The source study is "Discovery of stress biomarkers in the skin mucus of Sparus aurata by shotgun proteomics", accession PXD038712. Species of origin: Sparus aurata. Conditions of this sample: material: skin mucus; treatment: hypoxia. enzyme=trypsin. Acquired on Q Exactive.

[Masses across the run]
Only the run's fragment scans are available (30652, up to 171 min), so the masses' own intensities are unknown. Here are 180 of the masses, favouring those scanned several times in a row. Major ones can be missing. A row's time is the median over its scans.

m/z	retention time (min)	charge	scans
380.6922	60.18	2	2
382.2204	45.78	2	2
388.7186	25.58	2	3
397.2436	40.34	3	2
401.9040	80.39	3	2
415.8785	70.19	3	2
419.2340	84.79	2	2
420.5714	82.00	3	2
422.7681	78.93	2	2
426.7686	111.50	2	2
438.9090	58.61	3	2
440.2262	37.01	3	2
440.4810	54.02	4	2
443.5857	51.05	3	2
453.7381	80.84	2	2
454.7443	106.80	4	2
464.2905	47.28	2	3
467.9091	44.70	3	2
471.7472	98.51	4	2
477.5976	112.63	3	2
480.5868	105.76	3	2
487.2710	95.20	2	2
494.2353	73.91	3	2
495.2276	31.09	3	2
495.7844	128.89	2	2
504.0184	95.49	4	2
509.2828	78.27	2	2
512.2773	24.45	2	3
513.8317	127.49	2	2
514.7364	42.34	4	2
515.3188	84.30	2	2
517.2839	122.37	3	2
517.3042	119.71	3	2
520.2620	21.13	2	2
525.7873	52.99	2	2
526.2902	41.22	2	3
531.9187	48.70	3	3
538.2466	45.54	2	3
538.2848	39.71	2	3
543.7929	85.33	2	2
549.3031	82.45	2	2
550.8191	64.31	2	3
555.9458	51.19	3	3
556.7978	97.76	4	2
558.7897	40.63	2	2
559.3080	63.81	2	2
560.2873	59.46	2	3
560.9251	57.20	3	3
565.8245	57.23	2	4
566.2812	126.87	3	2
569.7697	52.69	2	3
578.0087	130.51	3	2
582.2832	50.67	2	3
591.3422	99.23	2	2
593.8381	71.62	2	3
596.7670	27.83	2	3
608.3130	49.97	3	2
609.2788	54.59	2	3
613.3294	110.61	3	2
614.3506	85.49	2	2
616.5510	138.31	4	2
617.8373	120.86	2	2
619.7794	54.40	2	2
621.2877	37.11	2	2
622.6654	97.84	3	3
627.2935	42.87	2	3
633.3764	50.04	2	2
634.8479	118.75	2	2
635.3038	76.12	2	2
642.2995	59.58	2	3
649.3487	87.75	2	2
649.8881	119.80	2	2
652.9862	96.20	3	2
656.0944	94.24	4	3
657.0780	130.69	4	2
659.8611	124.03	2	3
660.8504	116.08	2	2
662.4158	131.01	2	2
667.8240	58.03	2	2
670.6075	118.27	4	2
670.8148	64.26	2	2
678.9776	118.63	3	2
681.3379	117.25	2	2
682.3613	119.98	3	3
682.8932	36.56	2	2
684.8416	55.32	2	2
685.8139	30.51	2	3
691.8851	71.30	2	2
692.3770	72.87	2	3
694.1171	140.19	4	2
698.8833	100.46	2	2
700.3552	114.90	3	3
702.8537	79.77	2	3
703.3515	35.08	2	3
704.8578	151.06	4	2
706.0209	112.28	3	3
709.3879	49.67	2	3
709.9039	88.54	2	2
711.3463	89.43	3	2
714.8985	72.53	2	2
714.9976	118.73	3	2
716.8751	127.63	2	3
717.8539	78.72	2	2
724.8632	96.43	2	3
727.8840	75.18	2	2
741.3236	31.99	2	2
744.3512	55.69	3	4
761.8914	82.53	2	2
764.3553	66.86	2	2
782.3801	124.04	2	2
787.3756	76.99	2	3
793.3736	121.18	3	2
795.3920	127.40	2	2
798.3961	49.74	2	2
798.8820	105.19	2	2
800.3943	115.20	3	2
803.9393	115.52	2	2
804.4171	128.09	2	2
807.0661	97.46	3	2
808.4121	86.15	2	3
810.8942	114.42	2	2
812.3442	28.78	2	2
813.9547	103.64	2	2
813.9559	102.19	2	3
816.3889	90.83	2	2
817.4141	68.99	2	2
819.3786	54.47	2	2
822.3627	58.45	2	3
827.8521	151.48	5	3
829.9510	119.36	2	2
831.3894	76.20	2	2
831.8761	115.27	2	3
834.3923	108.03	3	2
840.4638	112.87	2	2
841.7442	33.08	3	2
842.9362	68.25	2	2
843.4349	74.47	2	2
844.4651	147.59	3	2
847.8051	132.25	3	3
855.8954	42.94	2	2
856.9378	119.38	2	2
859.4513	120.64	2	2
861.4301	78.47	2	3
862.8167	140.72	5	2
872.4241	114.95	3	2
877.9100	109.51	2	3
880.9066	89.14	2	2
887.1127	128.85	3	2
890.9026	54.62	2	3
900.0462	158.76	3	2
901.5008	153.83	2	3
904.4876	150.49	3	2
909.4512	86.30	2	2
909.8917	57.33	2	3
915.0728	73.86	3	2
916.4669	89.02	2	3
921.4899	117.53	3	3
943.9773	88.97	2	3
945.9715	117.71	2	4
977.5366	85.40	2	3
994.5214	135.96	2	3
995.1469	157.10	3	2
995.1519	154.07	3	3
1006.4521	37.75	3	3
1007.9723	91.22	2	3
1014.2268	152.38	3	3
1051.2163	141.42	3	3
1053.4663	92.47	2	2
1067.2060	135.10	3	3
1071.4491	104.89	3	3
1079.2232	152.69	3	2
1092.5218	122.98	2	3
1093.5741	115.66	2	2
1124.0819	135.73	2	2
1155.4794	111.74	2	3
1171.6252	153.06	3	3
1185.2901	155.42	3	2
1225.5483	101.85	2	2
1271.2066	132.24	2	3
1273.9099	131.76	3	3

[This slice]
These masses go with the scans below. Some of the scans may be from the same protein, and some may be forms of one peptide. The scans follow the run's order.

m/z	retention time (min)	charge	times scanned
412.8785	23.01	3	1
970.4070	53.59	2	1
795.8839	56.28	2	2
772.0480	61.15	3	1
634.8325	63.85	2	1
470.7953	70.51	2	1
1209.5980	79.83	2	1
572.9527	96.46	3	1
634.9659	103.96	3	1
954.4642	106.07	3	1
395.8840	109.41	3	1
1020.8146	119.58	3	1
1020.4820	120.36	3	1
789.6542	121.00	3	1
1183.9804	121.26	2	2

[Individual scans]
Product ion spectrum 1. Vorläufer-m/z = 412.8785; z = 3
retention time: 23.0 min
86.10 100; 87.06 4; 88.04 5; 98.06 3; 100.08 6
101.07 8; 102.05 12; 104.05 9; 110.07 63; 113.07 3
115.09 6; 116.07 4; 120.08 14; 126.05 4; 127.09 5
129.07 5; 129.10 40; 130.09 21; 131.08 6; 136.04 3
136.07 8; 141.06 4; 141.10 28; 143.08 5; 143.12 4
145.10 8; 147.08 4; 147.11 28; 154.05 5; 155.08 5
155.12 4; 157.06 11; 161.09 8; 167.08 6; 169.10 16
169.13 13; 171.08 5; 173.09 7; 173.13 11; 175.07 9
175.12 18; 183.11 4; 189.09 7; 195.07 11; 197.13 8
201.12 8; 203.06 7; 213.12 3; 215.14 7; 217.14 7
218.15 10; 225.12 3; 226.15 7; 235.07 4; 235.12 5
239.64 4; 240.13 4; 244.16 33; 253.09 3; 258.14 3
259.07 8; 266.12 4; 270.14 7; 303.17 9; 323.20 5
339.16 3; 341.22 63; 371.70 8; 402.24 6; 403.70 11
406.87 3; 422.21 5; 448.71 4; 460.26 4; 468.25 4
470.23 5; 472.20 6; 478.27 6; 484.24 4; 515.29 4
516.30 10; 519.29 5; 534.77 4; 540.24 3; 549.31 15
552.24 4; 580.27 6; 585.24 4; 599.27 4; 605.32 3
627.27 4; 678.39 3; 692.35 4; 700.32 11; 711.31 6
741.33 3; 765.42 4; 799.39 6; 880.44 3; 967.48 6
Shortlist:
1) PATSDSSLHPPK: 0.99
Marked peaks: 86.10 [imm(L/I)], 88.04 [imm(D)], 110.07 [imm(H)], 129.10 [y1-H2O], 130.09 [y1-NH3], 141.10 [a2], 145.10 [internal AT-CO], 147.08 [internal SS-CO], 147.11 [y1], 155.08 [internal AT-H2O], 157.06 [internal SS-H2O], 161.09 [internal TS-CO], 169.10 [b2], 171.08 [internal TS-H2O], 173.09 [internal AT], 173.13 [internal SL-CO], 175.07 [internal SS], 183.11 [internal SL-H2O], 189.09 [internal TS], 201.12 [internal SL], 203.06 [internal SD], 226.15 [y2-H2O], 235.12 [internal HP], 239.64 [y4++], 244.16 [y2], 270.14 [b3], 323.20 [y3-H2O], 339.16 [b4-H2O], 341.22 [y3], 406.87 [parent-H2O+++], 448.71 [b9++], 460.26 [y4-H2O], 472.20 [b5], 478.27 [y4], 484.24 [y9++], 534.77 [y10++], 678.39 [y6], 741.33 [b8-H2O], 765.42 [y7], 880.44 [y8], 967.48 [y9]

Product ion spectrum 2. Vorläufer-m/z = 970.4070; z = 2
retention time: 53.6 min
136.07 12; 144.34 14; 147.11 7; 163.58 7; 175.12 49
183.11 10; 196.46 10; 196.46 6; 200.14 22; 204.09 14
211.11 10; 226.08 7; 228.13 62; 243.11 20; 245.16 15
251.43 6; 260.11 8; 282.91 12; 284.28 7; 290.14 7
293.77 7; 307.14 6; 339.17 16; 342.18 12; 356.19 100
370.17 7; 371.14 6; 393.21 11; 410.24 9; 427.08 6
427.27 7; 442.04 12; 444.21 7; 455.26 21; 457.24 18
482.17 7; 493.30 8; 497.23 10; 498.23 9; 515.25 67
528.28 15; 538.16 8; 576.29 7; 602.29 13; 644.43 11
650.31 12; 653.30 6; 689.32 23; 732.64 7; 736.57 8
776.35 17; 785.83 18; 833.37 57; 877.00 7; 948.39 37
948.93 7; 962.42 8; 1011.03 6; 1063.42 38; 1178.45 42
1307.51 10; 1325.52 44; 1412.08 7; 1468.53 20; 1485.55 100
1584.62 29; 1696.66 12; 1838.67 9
Shortlist:
1) LNQVC(+57.02)FDDDGSSSPQDR: 0.99
Marked peaks: 175.12 [y1], 200.14 [a2], 211.11 [b2-NH3], 228.13 [b2], 243.11 [internal NQ], 260.11 [internal VC(+57.02)], 290.14 [y2], 339.17 [b3-NH3], 342.18 [internal NQV], 356.19 [b3], 427.27 [a4], 455.26 [b4], 498.23 [y4-NH3], 515.25 [y4], 538.16 [internal C(+57.02)FDD], 602.29 [y5], 689.32 [y6], 776.35 [y7], 833.37 [y8], 948.39 [y9], 1063.42 [y10], 1178.45 [y11], 1307.51 [y12-H2O], 1325.52 [y12], 1468.53 [y13-NH3], 1485.55 [y13], 1584.62 [y14]

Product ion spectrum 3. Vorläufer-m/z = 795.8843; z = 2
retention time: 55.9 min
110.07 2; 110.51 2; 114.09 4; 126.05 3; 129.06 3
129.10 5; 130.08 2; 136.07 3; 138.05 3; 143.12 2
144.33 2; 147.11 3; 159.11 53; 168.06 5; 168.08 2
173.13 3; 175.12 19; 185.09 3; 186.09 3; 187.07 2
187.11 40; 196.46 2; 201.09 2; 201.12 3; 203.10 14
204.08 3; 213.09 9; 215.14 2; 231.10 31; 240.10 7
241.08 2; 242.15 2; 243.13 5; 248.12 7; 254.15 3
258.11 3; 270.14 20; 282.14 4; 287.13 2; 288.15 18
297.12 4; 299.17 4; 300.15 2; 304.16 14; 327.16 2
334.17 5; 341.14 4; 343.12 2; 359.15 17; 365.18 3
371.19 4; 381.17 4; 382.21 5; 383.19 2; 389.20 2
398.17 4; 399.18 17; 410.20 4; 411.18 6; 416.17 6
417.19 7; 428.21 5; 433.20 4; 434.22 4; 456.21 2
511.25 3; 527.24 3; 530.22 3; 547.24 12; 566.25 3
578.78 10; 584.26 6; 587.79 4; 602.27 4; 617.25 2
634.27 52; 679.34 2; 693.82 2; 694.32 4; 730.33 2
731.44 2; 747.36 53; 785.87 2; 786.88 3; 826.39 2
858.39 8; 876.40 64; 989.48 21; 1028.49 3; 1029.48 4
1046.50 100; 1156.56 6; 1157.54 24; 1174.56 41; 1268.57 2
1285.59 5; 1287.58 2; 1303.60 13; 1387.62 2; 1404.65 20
Shortlist:
1) SVTEQGLELSNEER: 0.99
Marked peaks: 159.11 [a2], 173.13 [internal VT-CO], 175.12 [y1], 186.09 [internal QG], 187.11 [b2], 201.12 [internal VT], 203.10 [internal TE-CO], 213.09 [internal TE-H2O], 215.14 [internal LE-CO], 231.10 [internal TE], 240.10 [internal EQ-H2O], 243.13 [internal LE], 258.11 [internal EQ], 270.14 [b3-H2O], 282.14 [internal GLE-H2O], 287.13 [y2-NH3], 288.15 [b3], 299.17 [internal QGL], 300.15 [internal GLE], 304.16 [y2], 341.14 [internal TEQ-H2O], 359.15 [internal TEQ], 389.20 [a4], 399.18 [b4-H2O], 416.17 [y3-NH3], 417.19 [b4], 428.21 [internal EQGL], 433.20 [y3], 527.24 [b5-H2O], 530.22 [y4-NH3], 547.24 [y4], 578.78 [y10-H2O++], 584.26 [b6-H2O], 587.79 [y10++], 602.27 [b6], 617.25 [y5-NH3], 634.27 [y5], 693.82 [y12-H2O++], 694.32 [y12-NH3++], 730.33 [y6-NH3], 747.36 [y6], 786.88 [parent-H2O++], 826.39 [b8-H2O], 858.39 [y7-H2O], 876.40 [y7], 989.48 [y8], 1028.49 [y9-H2O], 1029.48 [y9-NH3], 1046.50 [y9], 1156.56 [y10-H2O], 1157.54 [y10-NH3], 1174.56 [y10], 1285.59 [y11-H2O], 1303.60 [y11], 1387.62 [y12-NH3], 1404.65 [y12]

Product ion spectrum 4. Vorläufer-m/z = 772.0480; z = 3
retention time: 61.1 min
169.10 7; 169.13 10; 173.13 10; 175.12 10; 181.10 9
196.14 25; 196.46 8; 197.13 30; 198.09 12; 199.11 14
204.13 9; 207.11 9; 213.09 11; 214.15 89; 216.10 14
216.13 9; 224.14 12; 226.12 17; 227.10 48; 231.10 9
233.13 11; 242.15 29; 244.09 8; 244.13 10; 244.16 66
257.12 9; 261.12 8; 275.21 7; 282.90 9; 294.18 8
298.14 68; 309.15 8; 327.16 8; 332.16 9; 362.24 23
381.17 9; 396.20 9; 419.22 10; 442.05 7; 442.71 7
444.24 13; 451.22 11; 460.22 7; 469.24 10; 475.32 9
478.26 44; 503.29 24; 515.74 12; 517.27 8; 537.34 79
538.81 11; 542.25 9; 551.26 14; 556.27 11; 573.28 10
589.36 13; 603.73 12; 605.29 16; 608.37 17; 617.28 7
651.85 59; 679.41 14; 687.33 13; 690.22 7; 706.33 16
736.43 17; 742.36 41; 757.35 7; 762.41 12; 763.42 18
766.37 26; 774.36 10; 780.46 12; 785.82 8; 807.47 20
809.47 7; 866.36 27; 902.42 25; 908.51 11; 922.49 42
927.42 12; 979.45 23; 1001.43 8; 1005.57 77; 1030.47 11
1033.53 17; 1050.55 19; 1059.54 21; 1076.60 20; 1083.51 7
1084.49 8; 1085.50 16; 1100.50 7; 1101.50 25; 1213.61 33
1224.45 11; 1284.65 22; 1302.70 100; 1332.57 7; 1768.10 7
Shortlist:
1) KDTVENSQQAYQDAFNISKK: 0.99
Marked peaks: 216.13 [a2], 226.12 [b2-H2O], 227.10 [b2-NH3], 244.13 [b2], 275.21 [y2], 327.16 [b3-H2O], 362.24 [y3], 442.71 [b8-H2O++], 444.24 [b4], 475.32 [y4], 515.74 [b9++], 517.27 [y9-NH3++], 542.25 [b10-H2O++], 551.26 [b10++], 573.28 [b5], 589.36 [y5], 687.33 [b6], 736.43 [y6], 766.37 [parent-NH3+++], 774.36 [b7], 807.47 [y7], 902.42 [b8], 922.49 [y8], 1030.47 [b9], 1033.53 [y9-NH3], 1050.55 [y9], 1083.51 [b10-H2O], 1084.49 [b10-NH3], 1101.50 [b10], 1213.61 [y10], 1284.65 [y11]
Another precursor seems to contribute: QIPEAPQTAAPPVPK (2+, m/z 772.43): 242.15 [b2], 244.16 [y2], 537.34 [y5], 608.37 [y6], 679.41 [y7], 780.46 [y8], 908.51 [y9], 1005.57 [y10], 1302.70 [y13]

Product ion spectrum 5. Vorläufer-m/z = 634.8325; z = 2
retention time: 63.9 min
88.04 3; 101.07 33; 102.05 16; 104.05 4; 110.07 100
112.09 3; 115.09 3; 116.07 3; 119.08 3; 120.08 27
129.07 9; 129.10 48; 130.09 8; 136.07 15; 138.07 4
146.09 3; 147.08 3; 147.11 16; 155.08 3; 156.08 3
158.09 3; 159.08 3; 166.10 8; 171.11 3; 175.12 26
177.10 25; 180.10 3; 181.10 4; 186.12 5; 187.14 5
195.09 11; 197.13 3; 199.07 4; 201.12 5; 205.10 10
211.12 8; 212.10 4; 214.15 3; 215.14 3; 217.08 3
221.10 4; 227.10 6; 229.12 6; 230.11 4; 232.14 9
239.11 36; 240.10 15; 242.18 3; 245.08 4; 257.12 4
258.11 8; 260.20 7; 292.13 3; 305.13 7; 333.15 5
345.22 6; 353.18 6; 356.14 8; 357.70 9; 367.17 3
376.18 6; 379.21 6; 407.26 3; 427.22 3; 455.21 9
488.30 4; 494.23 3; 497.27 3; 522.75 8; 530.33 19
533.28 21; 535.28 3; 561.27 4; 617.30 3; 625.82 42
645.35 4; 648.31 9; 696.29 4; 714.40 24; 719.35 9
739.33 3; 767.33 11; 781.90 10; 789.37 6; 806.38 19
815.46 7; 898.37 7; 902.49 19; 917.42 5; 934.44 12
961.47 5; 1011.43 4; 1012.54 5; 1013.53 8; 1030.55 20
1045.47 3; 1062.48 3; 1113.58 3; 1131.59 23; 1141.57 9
Shortlist:
1) HTQSGLDLLER: 0.99
Marked peaks: 88.04 [imm(D)], 101.07 [imm(Q)], 102.05 [imm(E)], 110.07 [imm(H)], 112.09 [imm(R-NH3)], 158.09 [y1-NH3], 175.12 [y1], 211.12 [a2], 221.10 [b2-H2O], 239.11 [b2], 367.17 [b3], 530.33 [y4], 625.82 [parent-H2O++], 645.35 [y5], 739.33 [b7], 815.46 [y7], 902.49 [y8], 1012.54 [y9-H2O], 1013.53 [y9-NH3], 1030.55 [y9], 1113.58 [y10-H2O], 1131.59 [y10]
Another precursor seems to contribute: GKVEM(+15.99)IDEGSEPEEVIK (3+, m/z 635.64): 147.11 [y1], 186.12 [b2], 260.20 [y2], 488.30 [y4], 561.27 [b5], 714.40 [y6], 789.37 [b7]

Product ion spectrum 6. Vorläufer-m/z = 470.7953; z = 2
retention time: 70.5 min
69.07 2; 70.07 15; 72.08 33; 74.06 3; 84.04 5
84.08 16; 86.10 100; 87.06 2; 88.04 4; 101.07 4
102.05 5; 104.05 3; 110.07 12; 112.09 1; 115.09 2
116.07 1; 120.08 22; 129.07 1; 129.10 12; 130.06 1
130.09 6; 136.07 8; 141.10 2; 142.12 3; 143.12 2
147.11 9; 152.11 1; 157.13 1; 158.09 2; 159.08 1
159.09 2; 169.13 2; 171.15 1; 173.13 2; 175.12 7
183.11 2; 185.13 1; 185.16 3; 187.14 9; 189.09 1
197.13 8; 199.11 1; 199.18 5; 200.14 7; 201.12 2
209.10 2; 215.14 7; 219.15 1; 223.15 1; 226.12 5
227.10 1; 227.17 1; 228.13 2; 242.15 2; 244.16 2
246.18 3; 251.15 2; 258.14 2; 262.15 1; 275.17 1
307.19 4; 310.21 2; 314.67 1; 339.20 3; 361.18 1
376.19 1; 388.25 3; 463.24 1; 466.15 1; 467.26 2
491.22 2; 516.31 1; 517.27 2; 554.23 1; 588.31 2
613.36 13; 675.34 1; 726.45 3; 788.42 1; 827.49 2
Shortlist:
1) LTLPQLQK: 0.99
Marked peaks: 70.07 [imm(P)], 74.06 [imm(T)], 84.04 [imm(Q-NH3)], 84.08 [imm(K-NH3)], 86.10 [imm(L/I)], 101.07 [imm(Q)], 129.10 [y1-H2O], 130.09 [y1-NH3], 147.11 [y1], 187.14 [a2], 197.13 [b2-H2O], 215.14 [b2], 226.12 [internal PQ], 242.15 [internal QL], 258.14 [y2-NH3], 275.17 [y2], 307.19 [y5++], 310.21 [b3-H2O], 339.20 [internal LPQ], 388.25 [y3], 467.26 [internal PQLQ], 516.31 [y4], 613.36 [y5], 726.45 [y6], 827.49 [y7]

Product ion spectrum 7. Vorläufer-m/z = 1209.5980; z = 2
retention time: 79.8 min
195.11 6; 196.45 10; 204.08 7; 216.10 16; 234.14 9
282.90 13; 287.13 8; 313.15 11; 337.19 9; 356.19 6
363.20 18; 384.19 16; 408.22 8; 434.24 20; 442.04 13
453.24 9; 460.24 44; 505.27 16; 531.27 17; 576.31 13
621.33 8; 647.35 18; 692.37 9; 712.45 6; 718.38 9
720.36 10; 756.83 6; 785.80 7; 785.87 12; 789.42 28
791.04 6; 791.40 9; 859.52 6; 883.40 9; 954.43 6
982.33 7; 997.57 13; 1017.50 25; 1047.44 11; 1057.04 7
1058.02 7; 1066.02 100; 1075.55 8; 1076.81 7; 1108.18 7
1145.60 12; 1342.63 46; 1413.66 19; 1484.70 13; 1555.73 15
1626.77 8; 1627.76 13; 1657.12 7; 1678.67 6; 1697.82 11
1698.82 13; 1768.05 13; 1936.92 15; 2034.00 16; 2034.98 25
Shortlist:
1) SGAAPPPAAAAAAAPVVEEEEAPESK selected as M+1: 0.90
Marked peaks: 195.11 [internal PP], 216.10 [b3], 234.14 [y2], 287.13 [b4], 337.19 [internal AAPP], 356.19 [a5], 363.20 [internal APPP], 384.19 [b5], 408.22 [internal PPAAA], 434.24 [internal PPPAA], 453.24 [internal PAAAAA], 460.24 [y4], 505.27 [internal PPPAAA], 531.27 [y5], 692.37 [a9], 720.36 [b9], 791.40 [b10], 1017.50 [y21++], 1047.44 [y9], 1066.02 [y22++], 1075.55 [b14], 1342.63 [y12], 1413.66 [y13], 1484.70 [y14], 1555.73 [y15], 1626.77 [y16], 1627.76 [y16 isotope], 1697.82 [y17], 1698.82 [y17 isotope], 1936.92 [y20], 2034.00 [y21]

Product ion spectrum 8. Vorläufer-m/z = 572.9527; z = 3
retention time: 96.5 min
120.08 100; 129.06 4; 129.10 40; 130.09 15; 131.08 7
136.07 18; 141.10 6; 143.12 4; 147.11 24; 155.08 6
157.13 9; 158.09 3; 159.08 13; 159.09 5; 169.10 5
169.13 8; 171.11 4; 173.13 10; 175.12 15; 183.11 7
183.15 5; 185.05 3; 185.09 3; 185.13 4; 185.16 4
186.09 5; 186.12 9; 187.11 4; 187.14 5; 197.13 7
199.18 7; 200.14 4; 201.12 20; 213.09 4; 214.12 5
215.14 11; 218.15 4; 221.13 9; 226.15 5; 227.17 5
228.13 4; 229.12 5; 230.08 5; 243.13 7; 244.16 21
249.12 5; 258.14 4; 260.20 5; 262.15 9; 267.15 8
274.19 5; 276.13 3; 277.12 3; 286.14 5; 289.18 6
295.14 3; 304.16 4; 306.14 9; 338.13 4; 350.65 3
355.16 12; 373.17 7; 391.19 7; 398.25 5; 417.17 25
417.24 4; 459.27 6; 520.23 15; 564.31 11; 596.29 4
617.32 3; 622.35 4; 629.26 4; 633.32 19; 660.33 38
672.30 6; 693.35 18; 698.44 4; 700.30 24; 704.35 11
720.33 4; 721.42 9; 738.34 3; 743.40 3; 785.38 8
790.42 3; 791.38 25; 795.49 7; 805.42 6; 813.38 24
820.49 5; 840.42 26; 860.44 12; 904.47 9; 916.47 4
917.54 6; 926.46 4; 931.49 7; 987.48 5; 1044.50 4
Shortlist:
1) NERDNALLSAIEESR: 0.99
Marked peaks: 158.09 [y1-NH3], 175.12 [y1], 262.15 [y2], 350.65 [b6++], 391.19 [y3], 520.23 [y4], 629.26 [b5], 633.32 [y5], 672.30 [a6], 700.30 [b6], 704.35 [y6], 785.38 [a7], 791.38 [y7], 813.38 [b7], 904.47 [y8], 926.46 [b8]

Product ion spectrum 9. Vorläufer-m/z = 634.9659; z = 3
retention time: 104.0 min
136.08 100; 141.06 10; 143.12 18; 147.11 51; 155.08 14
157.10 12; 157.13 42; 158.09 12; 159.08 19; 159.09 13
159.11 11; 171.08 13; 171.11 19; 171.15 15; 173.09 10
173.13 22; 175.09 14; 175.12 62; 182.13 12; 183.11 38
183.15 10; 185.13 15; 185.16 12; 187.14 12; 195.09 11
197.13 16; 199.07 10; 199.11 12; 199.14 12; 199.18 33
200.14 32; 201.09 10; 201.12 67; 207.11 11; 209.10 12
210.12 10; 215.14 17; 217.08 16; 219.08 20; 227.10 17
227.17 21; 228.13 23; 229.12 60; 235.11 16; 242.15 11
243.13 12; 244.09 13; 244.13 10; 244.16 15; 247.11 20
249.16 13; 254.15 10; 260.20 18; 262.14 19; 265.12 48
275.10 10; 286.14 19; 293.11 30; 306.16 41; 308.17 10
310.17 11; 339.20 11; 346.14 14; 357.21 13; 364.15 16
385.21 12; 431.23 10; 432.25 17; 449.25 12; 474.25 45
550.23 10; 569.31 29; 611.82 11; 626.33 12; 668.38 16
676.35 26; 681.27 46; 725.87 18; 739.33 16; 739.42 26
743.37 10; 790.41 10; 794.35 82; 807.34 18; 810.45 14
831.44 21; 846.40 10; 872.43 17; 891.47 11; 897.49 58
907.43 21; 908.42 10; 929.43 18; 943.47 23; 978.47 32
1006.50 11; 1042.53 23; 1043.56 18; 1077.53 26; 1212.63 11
Shortlist:
1) LDMSDEDSISAAVHAVSR: 0.99
Marked peaks: 158.09 [y1-NH3], 175.12 [y1], 201.12 [a2], 229.12 [b2], 432.25 [y4], 449.25 [y9++], 569.31 [y5], 668.38 [y6], 739.42 [y7], 810.45 [y8], 897.49 [y9], 1212.63 [y12]

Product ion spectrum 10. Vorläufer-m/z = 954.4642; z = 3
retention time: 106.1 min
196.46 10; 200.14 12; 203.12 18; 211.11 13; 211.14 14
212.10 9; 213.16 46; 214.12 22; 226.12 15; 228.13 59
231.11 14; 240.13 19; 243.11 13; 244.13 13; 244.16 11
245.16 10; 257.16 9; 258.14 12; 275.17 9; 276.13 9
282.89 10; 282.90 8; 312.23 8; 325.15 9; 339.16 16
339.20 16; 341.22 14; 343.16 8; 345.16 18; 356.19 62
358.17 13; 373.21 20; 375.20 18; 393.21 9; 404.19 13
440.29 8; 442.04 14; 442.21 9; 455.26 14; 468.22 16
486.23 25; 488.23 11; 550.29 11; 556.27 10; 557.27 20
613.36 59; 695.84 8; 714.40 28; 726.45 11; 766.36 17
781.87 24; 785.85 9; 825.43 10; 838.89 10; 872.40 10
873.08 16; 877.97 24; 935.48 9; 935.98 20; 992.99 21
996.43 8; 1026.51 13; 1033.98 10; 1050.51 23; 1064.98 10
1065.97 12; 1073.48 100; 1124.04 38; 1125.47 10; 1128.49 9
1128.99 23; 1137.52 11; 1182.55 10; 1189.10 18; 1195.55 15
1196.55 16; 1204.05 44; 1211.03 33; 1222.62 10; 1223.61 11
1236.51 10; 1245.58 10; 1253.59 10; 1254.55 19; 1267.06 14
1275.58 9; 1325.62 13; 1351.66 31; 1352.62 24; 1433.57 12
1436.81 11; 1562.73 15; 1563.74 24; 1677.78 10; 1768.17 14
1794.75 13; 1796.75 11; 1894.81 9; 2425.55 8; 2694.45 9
Against scan 2, the neutral mass is about 921.57 Da heavier. Recurring here: scan 2's b2, b3 and b4. Moved by the same mass: that scan's y4 to 1436.81 (y12 here).
Shortlist:
1) LNQVC(+57.02)FDDDGSSSPQDRLTLPQLQK: 0.99
Marked peaks: 200.14 [a2], 211.11 [b2-NH3], 228.13 [b2], 257.16 [y2-H2O], 258.14 [y2-NH3], 275.17 [y2], 339.16 [b3-NH3], 339.20 [internal LPQ], 356.19 [b3], 455.26 [b4], 613.36 [y5], 726.45 [y6], 877.97 [y16++], 935.48 [y17++], 935.98 [y17++ isotope], 992.99 [y18++], 1050.51 [y19++], 1124.04 [y20++], 1195.55 [y21-NH3++], 1204.05 [y21++], 1253.59 [y22++], 1436.81 [y12]

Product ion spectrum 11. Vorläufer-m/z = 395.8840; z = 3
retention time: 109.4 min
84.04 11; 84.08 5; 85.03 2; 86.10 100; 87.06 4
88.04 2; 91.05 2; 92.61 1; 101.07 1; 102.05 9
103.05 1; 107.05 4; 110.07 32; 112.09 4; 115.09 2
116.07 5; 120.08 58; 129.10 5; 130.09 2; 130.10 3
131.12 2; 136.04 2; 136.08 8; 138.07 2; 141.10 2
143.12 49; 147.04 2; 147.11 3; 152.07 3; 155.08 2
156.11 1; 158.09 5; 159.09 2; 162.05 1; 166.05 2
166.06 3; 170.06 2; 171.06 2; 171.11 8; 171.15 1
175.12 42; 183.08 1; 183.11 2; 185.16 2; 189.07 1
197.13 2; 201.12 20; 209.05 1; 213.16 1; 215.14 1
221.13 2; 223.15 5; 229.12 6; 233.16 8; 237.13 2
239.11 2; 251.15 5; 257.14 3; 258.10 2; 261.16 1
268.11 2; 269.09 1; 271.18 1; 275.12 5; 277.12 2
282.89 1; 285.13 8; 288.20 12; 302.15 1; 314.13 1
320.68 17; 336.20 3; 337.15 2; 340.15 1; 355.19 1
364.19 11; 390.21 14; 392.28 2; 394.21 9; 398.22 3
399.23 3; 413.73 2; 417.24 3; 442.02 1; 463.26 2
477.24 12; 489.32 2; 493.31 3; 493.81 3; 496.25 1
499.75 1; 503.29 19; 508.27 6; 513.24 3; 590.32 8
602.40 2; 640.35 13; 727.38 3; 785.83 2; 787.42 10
Shortlist:
1) GLDIFHISQR: 0.99
Marked peaks: 84.04 [imm(Q-NH3)], 86.10 [imm(L/I)], 88.04 [imm(D)], 101.07 [imm(Q)], 110.07 [imm(H)], 112.09 [imm(R-NH3)], 120.08 [imm(F)], 143.12 [a2], 158.09 [y1-NH3], 171.11 [b2], 175.12 [y1], 183.11 [internal IS-H2O], 201.12 [internal IS], 223.15 [internal HI-CO], 229.12 [internal LD], 233.16 [internal IF-CO], 251.15 [internal HI], 257.14 [internal FH-CO], 261.16 [internal IF], 285.13 [internal FH], 320.68 [y5++], 390.21 [y3], 394.21 [y6++], 398.22 [internal IFH], 499.75 [y8-NH3++], 503.29 [y4], 508.27 [y8++], 513.24 [internal DIFH], 640.35 [y5], 787.42 [y6]

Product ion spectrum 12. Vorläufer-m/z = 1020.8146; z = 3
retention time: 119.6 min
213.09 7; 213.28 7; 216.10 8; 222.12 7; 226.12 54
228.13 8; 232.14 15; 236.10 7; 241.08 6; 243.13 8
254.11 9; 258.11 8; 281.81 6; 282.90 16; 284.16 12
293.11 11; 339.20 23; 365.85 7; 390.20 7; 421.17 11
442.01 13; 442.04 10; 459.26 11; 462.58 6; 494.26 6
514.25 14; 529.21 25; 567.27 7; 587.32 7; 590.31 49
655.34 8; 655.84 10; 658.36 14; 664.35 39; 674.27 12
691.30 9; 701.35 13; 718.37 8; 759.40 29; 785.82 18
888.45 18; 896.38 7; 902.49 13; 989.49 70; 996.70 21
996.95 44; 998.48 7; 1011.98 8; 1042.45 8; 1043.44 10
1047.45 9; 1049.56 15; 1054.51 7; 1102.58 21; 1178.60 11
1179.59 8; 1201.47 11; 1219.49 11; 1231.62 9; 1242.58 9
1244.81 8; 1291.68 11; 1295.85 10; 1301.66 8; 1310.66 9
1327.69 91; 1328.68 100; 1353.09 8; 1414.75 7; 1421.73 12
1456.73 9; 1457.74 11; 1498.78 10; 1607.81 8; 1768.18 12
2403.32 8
Shortlist:
1) GVYEQNPQMGDPSSLEPQITETAQNIGR selected as M+1: 0.85
Marked peaks: 232.14 [y2], 339.20 [internal PQI], 421.17 [internal YEQ], 459.26 [y4], 514.25 [internal PSSLE], 529.21 [internal PQMGD], 587.32 [y5], 655.34 [y12-H2O++], 655.84 [y12-NH3++], 658.36 [y6], 664.35 [y12++], 674.27 [b6-NH3], 691.30 [b6], 759.40 [y7], 888.45 [y8], 989.49 [y9], 998.48 [y19-NH3++], 1047.45 [b9], 1102.58 [y10], 1219.49 [b11], 1310.66 [y12-NH3], 1327.69 [y12], 1328.68 [y12 isotope], 1456.73 [y13], 1457.74 [y13 isotope]

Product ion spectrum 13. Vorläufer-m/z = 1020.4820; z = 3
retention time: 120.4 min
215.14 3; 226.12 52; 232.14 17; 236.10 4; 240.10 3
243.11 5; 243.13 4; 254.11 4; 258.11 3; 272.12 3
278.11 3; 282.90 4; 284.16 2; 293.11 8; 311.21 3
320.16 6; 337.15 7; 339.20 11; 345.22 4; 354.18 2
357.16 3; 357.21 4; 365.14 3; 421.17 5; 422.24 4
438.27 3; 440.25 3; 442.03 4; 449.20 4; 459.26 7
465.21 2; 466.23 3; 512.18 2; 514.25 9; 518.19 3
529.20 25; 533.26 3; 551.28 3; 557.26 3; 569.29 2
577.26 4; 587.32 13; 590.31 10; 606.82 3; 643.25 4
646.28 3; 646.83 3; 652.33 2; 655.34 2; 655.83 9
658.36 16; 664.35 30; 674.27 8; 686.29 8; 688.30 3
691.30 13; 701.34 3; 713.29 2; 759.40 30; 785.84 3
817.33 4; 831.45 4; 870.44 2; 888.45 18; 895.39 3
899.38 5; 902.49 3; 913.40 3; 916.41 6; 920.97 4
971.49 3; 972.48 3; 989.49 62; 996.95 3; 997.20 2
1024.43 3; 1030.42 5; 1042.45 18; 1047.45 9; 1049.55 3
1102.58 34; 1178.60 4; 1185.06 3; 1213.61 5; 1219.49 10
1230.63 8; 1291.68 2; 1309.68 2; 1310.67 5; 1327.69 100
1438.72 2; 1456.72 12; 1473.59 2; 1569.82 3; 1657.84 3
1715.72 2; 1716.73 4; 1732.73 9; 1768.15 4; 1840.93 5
Shortlist:
1) GVYEQNPQMGDPSSLEPQITETAQNIGR: 0.99
Marked peaks: 215.14 [internal IT], 226.12 [internal PQ], 232.14 [y2], 240.10 [internal EQ-H2O], 243.11 [internal QN], 243.13 [internal LE], 254.11 [internal PSS-H2O], 258.11 [internal EQ], 272.12 [internal PSS], 293.11 [internal YE], 320.16 [b3], 339.20 [internal PQI], 345.22 [y3], 357.16 [internal PQM], 421.17 [internal YEQ], 440.25 [internal PQIT], 449.20 [b4], 459.26 [y4], 514.25 [internal PSSLE], 529.20 [internal PQMGD], 569.29 [internal PQITE], 577.26 [b5], 587.32 [y5], 606.82 [y11-H2O++], 655.34 [y12-H2O++], 655.83 [y12-NH3++], 658.36 [y6], 664.35 [y12++], 674.27 [b6-NH3], 691.30 [b6], 759.40 [y7], 870.44 [y8-H2O], 888.45 [y8], 899.38 [b8-NH3], 916.41 [b8], 920.97 [y17++], 971.49 [y9-H2O], 989.49 [y9], 1030.42 [b9-NH3], 1047.45 [b9], 1102.58 [y10], 1185.06 [y22++], 1213.61 [y11-NH3], 1219.49 [b11], 1230.63 [y11], 1309.68 [y12-H2O], 1327.69 [y12], 1438.72 [y13-H2O], 1456.72 [y13], 1473.59 [b14-NH3], 1569.82 [y14], 1715.72 [b16-NH3], 1716.73 [b16-NH3 isotope], 1732.73 [b16], 1840.93 [y17]

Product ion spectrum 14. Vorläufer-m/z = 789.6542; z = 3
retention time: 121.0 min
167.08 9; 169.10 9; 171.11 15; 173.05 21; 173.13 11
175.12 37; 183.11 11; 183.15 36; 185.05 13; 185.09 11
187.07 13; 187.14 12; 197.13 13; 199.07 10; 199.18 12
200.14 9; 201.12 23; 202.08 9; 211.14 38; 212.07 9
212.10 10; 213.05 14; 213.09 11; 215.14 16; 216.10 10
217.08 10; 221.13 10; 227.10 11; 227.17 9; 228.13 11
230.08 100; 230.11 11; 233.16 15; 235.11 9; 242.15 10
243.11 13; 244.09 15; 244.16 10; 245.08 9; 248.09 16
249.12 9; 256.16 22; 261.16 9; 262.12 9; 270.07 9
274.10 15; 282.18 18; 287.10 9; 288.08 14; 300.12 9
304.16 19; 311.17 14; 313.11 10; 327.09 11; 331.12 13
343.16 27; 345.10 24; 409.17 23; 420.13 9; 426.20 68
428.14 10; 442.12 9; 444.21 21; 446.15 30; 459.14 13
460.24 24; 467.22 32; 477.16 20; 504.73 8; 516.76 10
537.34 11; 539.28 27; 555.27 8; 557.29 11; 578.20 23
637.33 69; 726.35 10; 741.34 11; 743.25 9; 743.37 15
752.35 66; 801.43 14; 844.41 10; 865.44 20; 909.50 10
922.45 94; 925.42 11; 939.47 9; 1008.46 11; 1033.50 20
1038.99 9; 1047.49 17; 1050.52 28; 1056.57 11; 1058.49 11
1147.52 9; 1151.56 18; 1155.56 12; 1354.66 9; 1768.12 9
Shortlist:
1) DNLTLWTSENQGDEGETGDGDN: 0.90
Marked peaks: 202.08 [a2], 212.07 [b2-H2O], 213.05 [b2-NH3], 230.08 [b2], 248.09 [y2], 274.10 [internal TGD], 287.10 [y3-H2O], 288.08 [y3-NH3], 313.11 [internal SEN-H2O], 331.12 [internal SEN], 343.16 [b3], 345.10 [internal GDGD], 420.13 [y4], 426.20 [b4-H2O], 444.21 [b4], 459.14 [y5-H2O], 477.16 [y5], 539.28 [b5-H2O], 557.29 [b5], 578.20 [y6], 726.35 [b6-NH3], 743.37 [b6], 844.41 [b7]

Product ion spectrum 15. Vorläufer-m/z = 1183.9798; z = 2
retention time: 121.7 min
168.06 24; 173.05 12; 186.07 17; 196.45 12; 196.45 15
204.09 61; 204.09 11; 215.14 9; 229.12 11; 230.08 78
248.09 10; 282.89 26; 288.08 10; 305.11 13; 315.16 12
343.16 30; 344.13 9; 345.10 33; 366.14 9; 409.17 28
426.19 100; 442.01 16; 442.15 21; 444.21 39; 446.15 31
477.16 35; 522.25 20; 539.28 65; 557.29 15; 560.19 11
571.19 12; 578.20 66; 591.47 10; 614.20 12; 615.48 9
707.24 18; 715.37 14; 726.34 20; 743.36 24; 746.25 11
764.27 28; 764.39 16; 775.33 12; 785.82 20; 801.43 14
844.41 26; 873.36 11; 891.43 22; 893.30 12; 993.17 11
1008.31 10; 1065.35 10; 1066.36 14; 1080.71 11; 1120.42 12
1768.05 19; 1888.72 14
The same neutral mass as scan 14, at another charge. Recurring here: that scan's b3, b4, b5, b6, b7, y2, y5 and y6.
Shortlist:
1) DNLTLWTSENQGDEGETGDGDN: 0.99
Marked peaks: 173.05 [internal GD], 215.14 [internal LT], 230.08 [b2], 248.09 [y2], 288.08 [y3-NH3], 305.11 [y3], 315.16 [a3], 343.16 [b3], 345.10 [internal GDGD], 426.19 [b4-H2O], 444.21 [b4], 477.16 [y5], 539.28 [b5-H2O], 557.29 [b5], 560.19 [y6-H2O], 578.20 [y6], 707.24 [y7], 715.37 [a6], 726.34 [b6-NH3], 743.36 [b6], 746.25 [y8-H2O], 764.27 [y8], 844.41 [b7], 893.30 [y9], 1065.35 [y11]

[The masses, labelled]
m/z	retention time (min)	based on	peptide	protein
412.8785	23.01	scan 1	PATSDSSLHPPK	TRIP10
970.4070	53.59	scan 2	LNQVC(+57.02)FDDDGSSSPQDR	NUP93
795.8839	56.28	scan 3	SVTEQGLELSNEER	YWHAB
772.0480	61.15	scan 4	KDTVENSQQAYQDAFNISKK	YWHAB
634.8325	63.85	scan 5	HTQSGLDLLER	TRIP10
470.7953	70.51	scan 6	LTLPQLQK	NUP93
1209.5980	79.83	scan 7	SGAAPPPAAAAAAAPVVEEEEAPESK selected as M+1	CDV3
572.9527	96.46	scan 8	NERDNALLSAIEESR	NUP93
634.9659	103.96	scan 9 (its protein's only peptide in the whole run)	LDMSDEDSISAAVHAVSR	Zgc:158868 (A0A671Y4L5) (rests on one peptide)
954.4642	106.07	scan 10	LNQVC(+57.02)FDDDGSSSPQDRLTLPQLQK	NUP93
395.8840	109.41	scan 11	GLDIFHISQR	NUP93
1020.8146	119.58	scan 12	GVYEQNPQMGDPSSLEPQITETAQNIGR selected as M+1	TRIP10
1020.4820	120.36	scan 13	GVYEQNPQMGDPSSLEPQITETAQNIGR	TRIP10
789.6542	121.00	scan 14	DNLTLWTSENQGDEGETGDGDN	YWHAB
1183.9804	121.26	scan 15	DNLTLWTSENQGDEGETGDGDN	YWHAB

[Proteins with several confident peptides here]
- Scans 1, 5, 12 and 13: 3 peptides of Thyroid hormone receptor interactor 10 (TRIP10, A0A671U1C6). These scans cover residues 50-60, 325-336 and 398-425 of its 533 residues.
- Scans 2, 6, 8, 10 and 11: 5 peptides of Nuclear pore complex protein Nup93 (NUP93, A0A671V5B0). These scans cover residues 68-77, 104-118 and 419-443 of its 820 residues.
- Scans 3, 4, 14 and 15: 3 peptides of Tyrosine 3-monooxygenase/tryptophan 5-monooxygenase activation protein beta (YWHAB, A0A671UQC4). These scans cover residues 28-41, 139-158 and 223-244 of its 244 residues.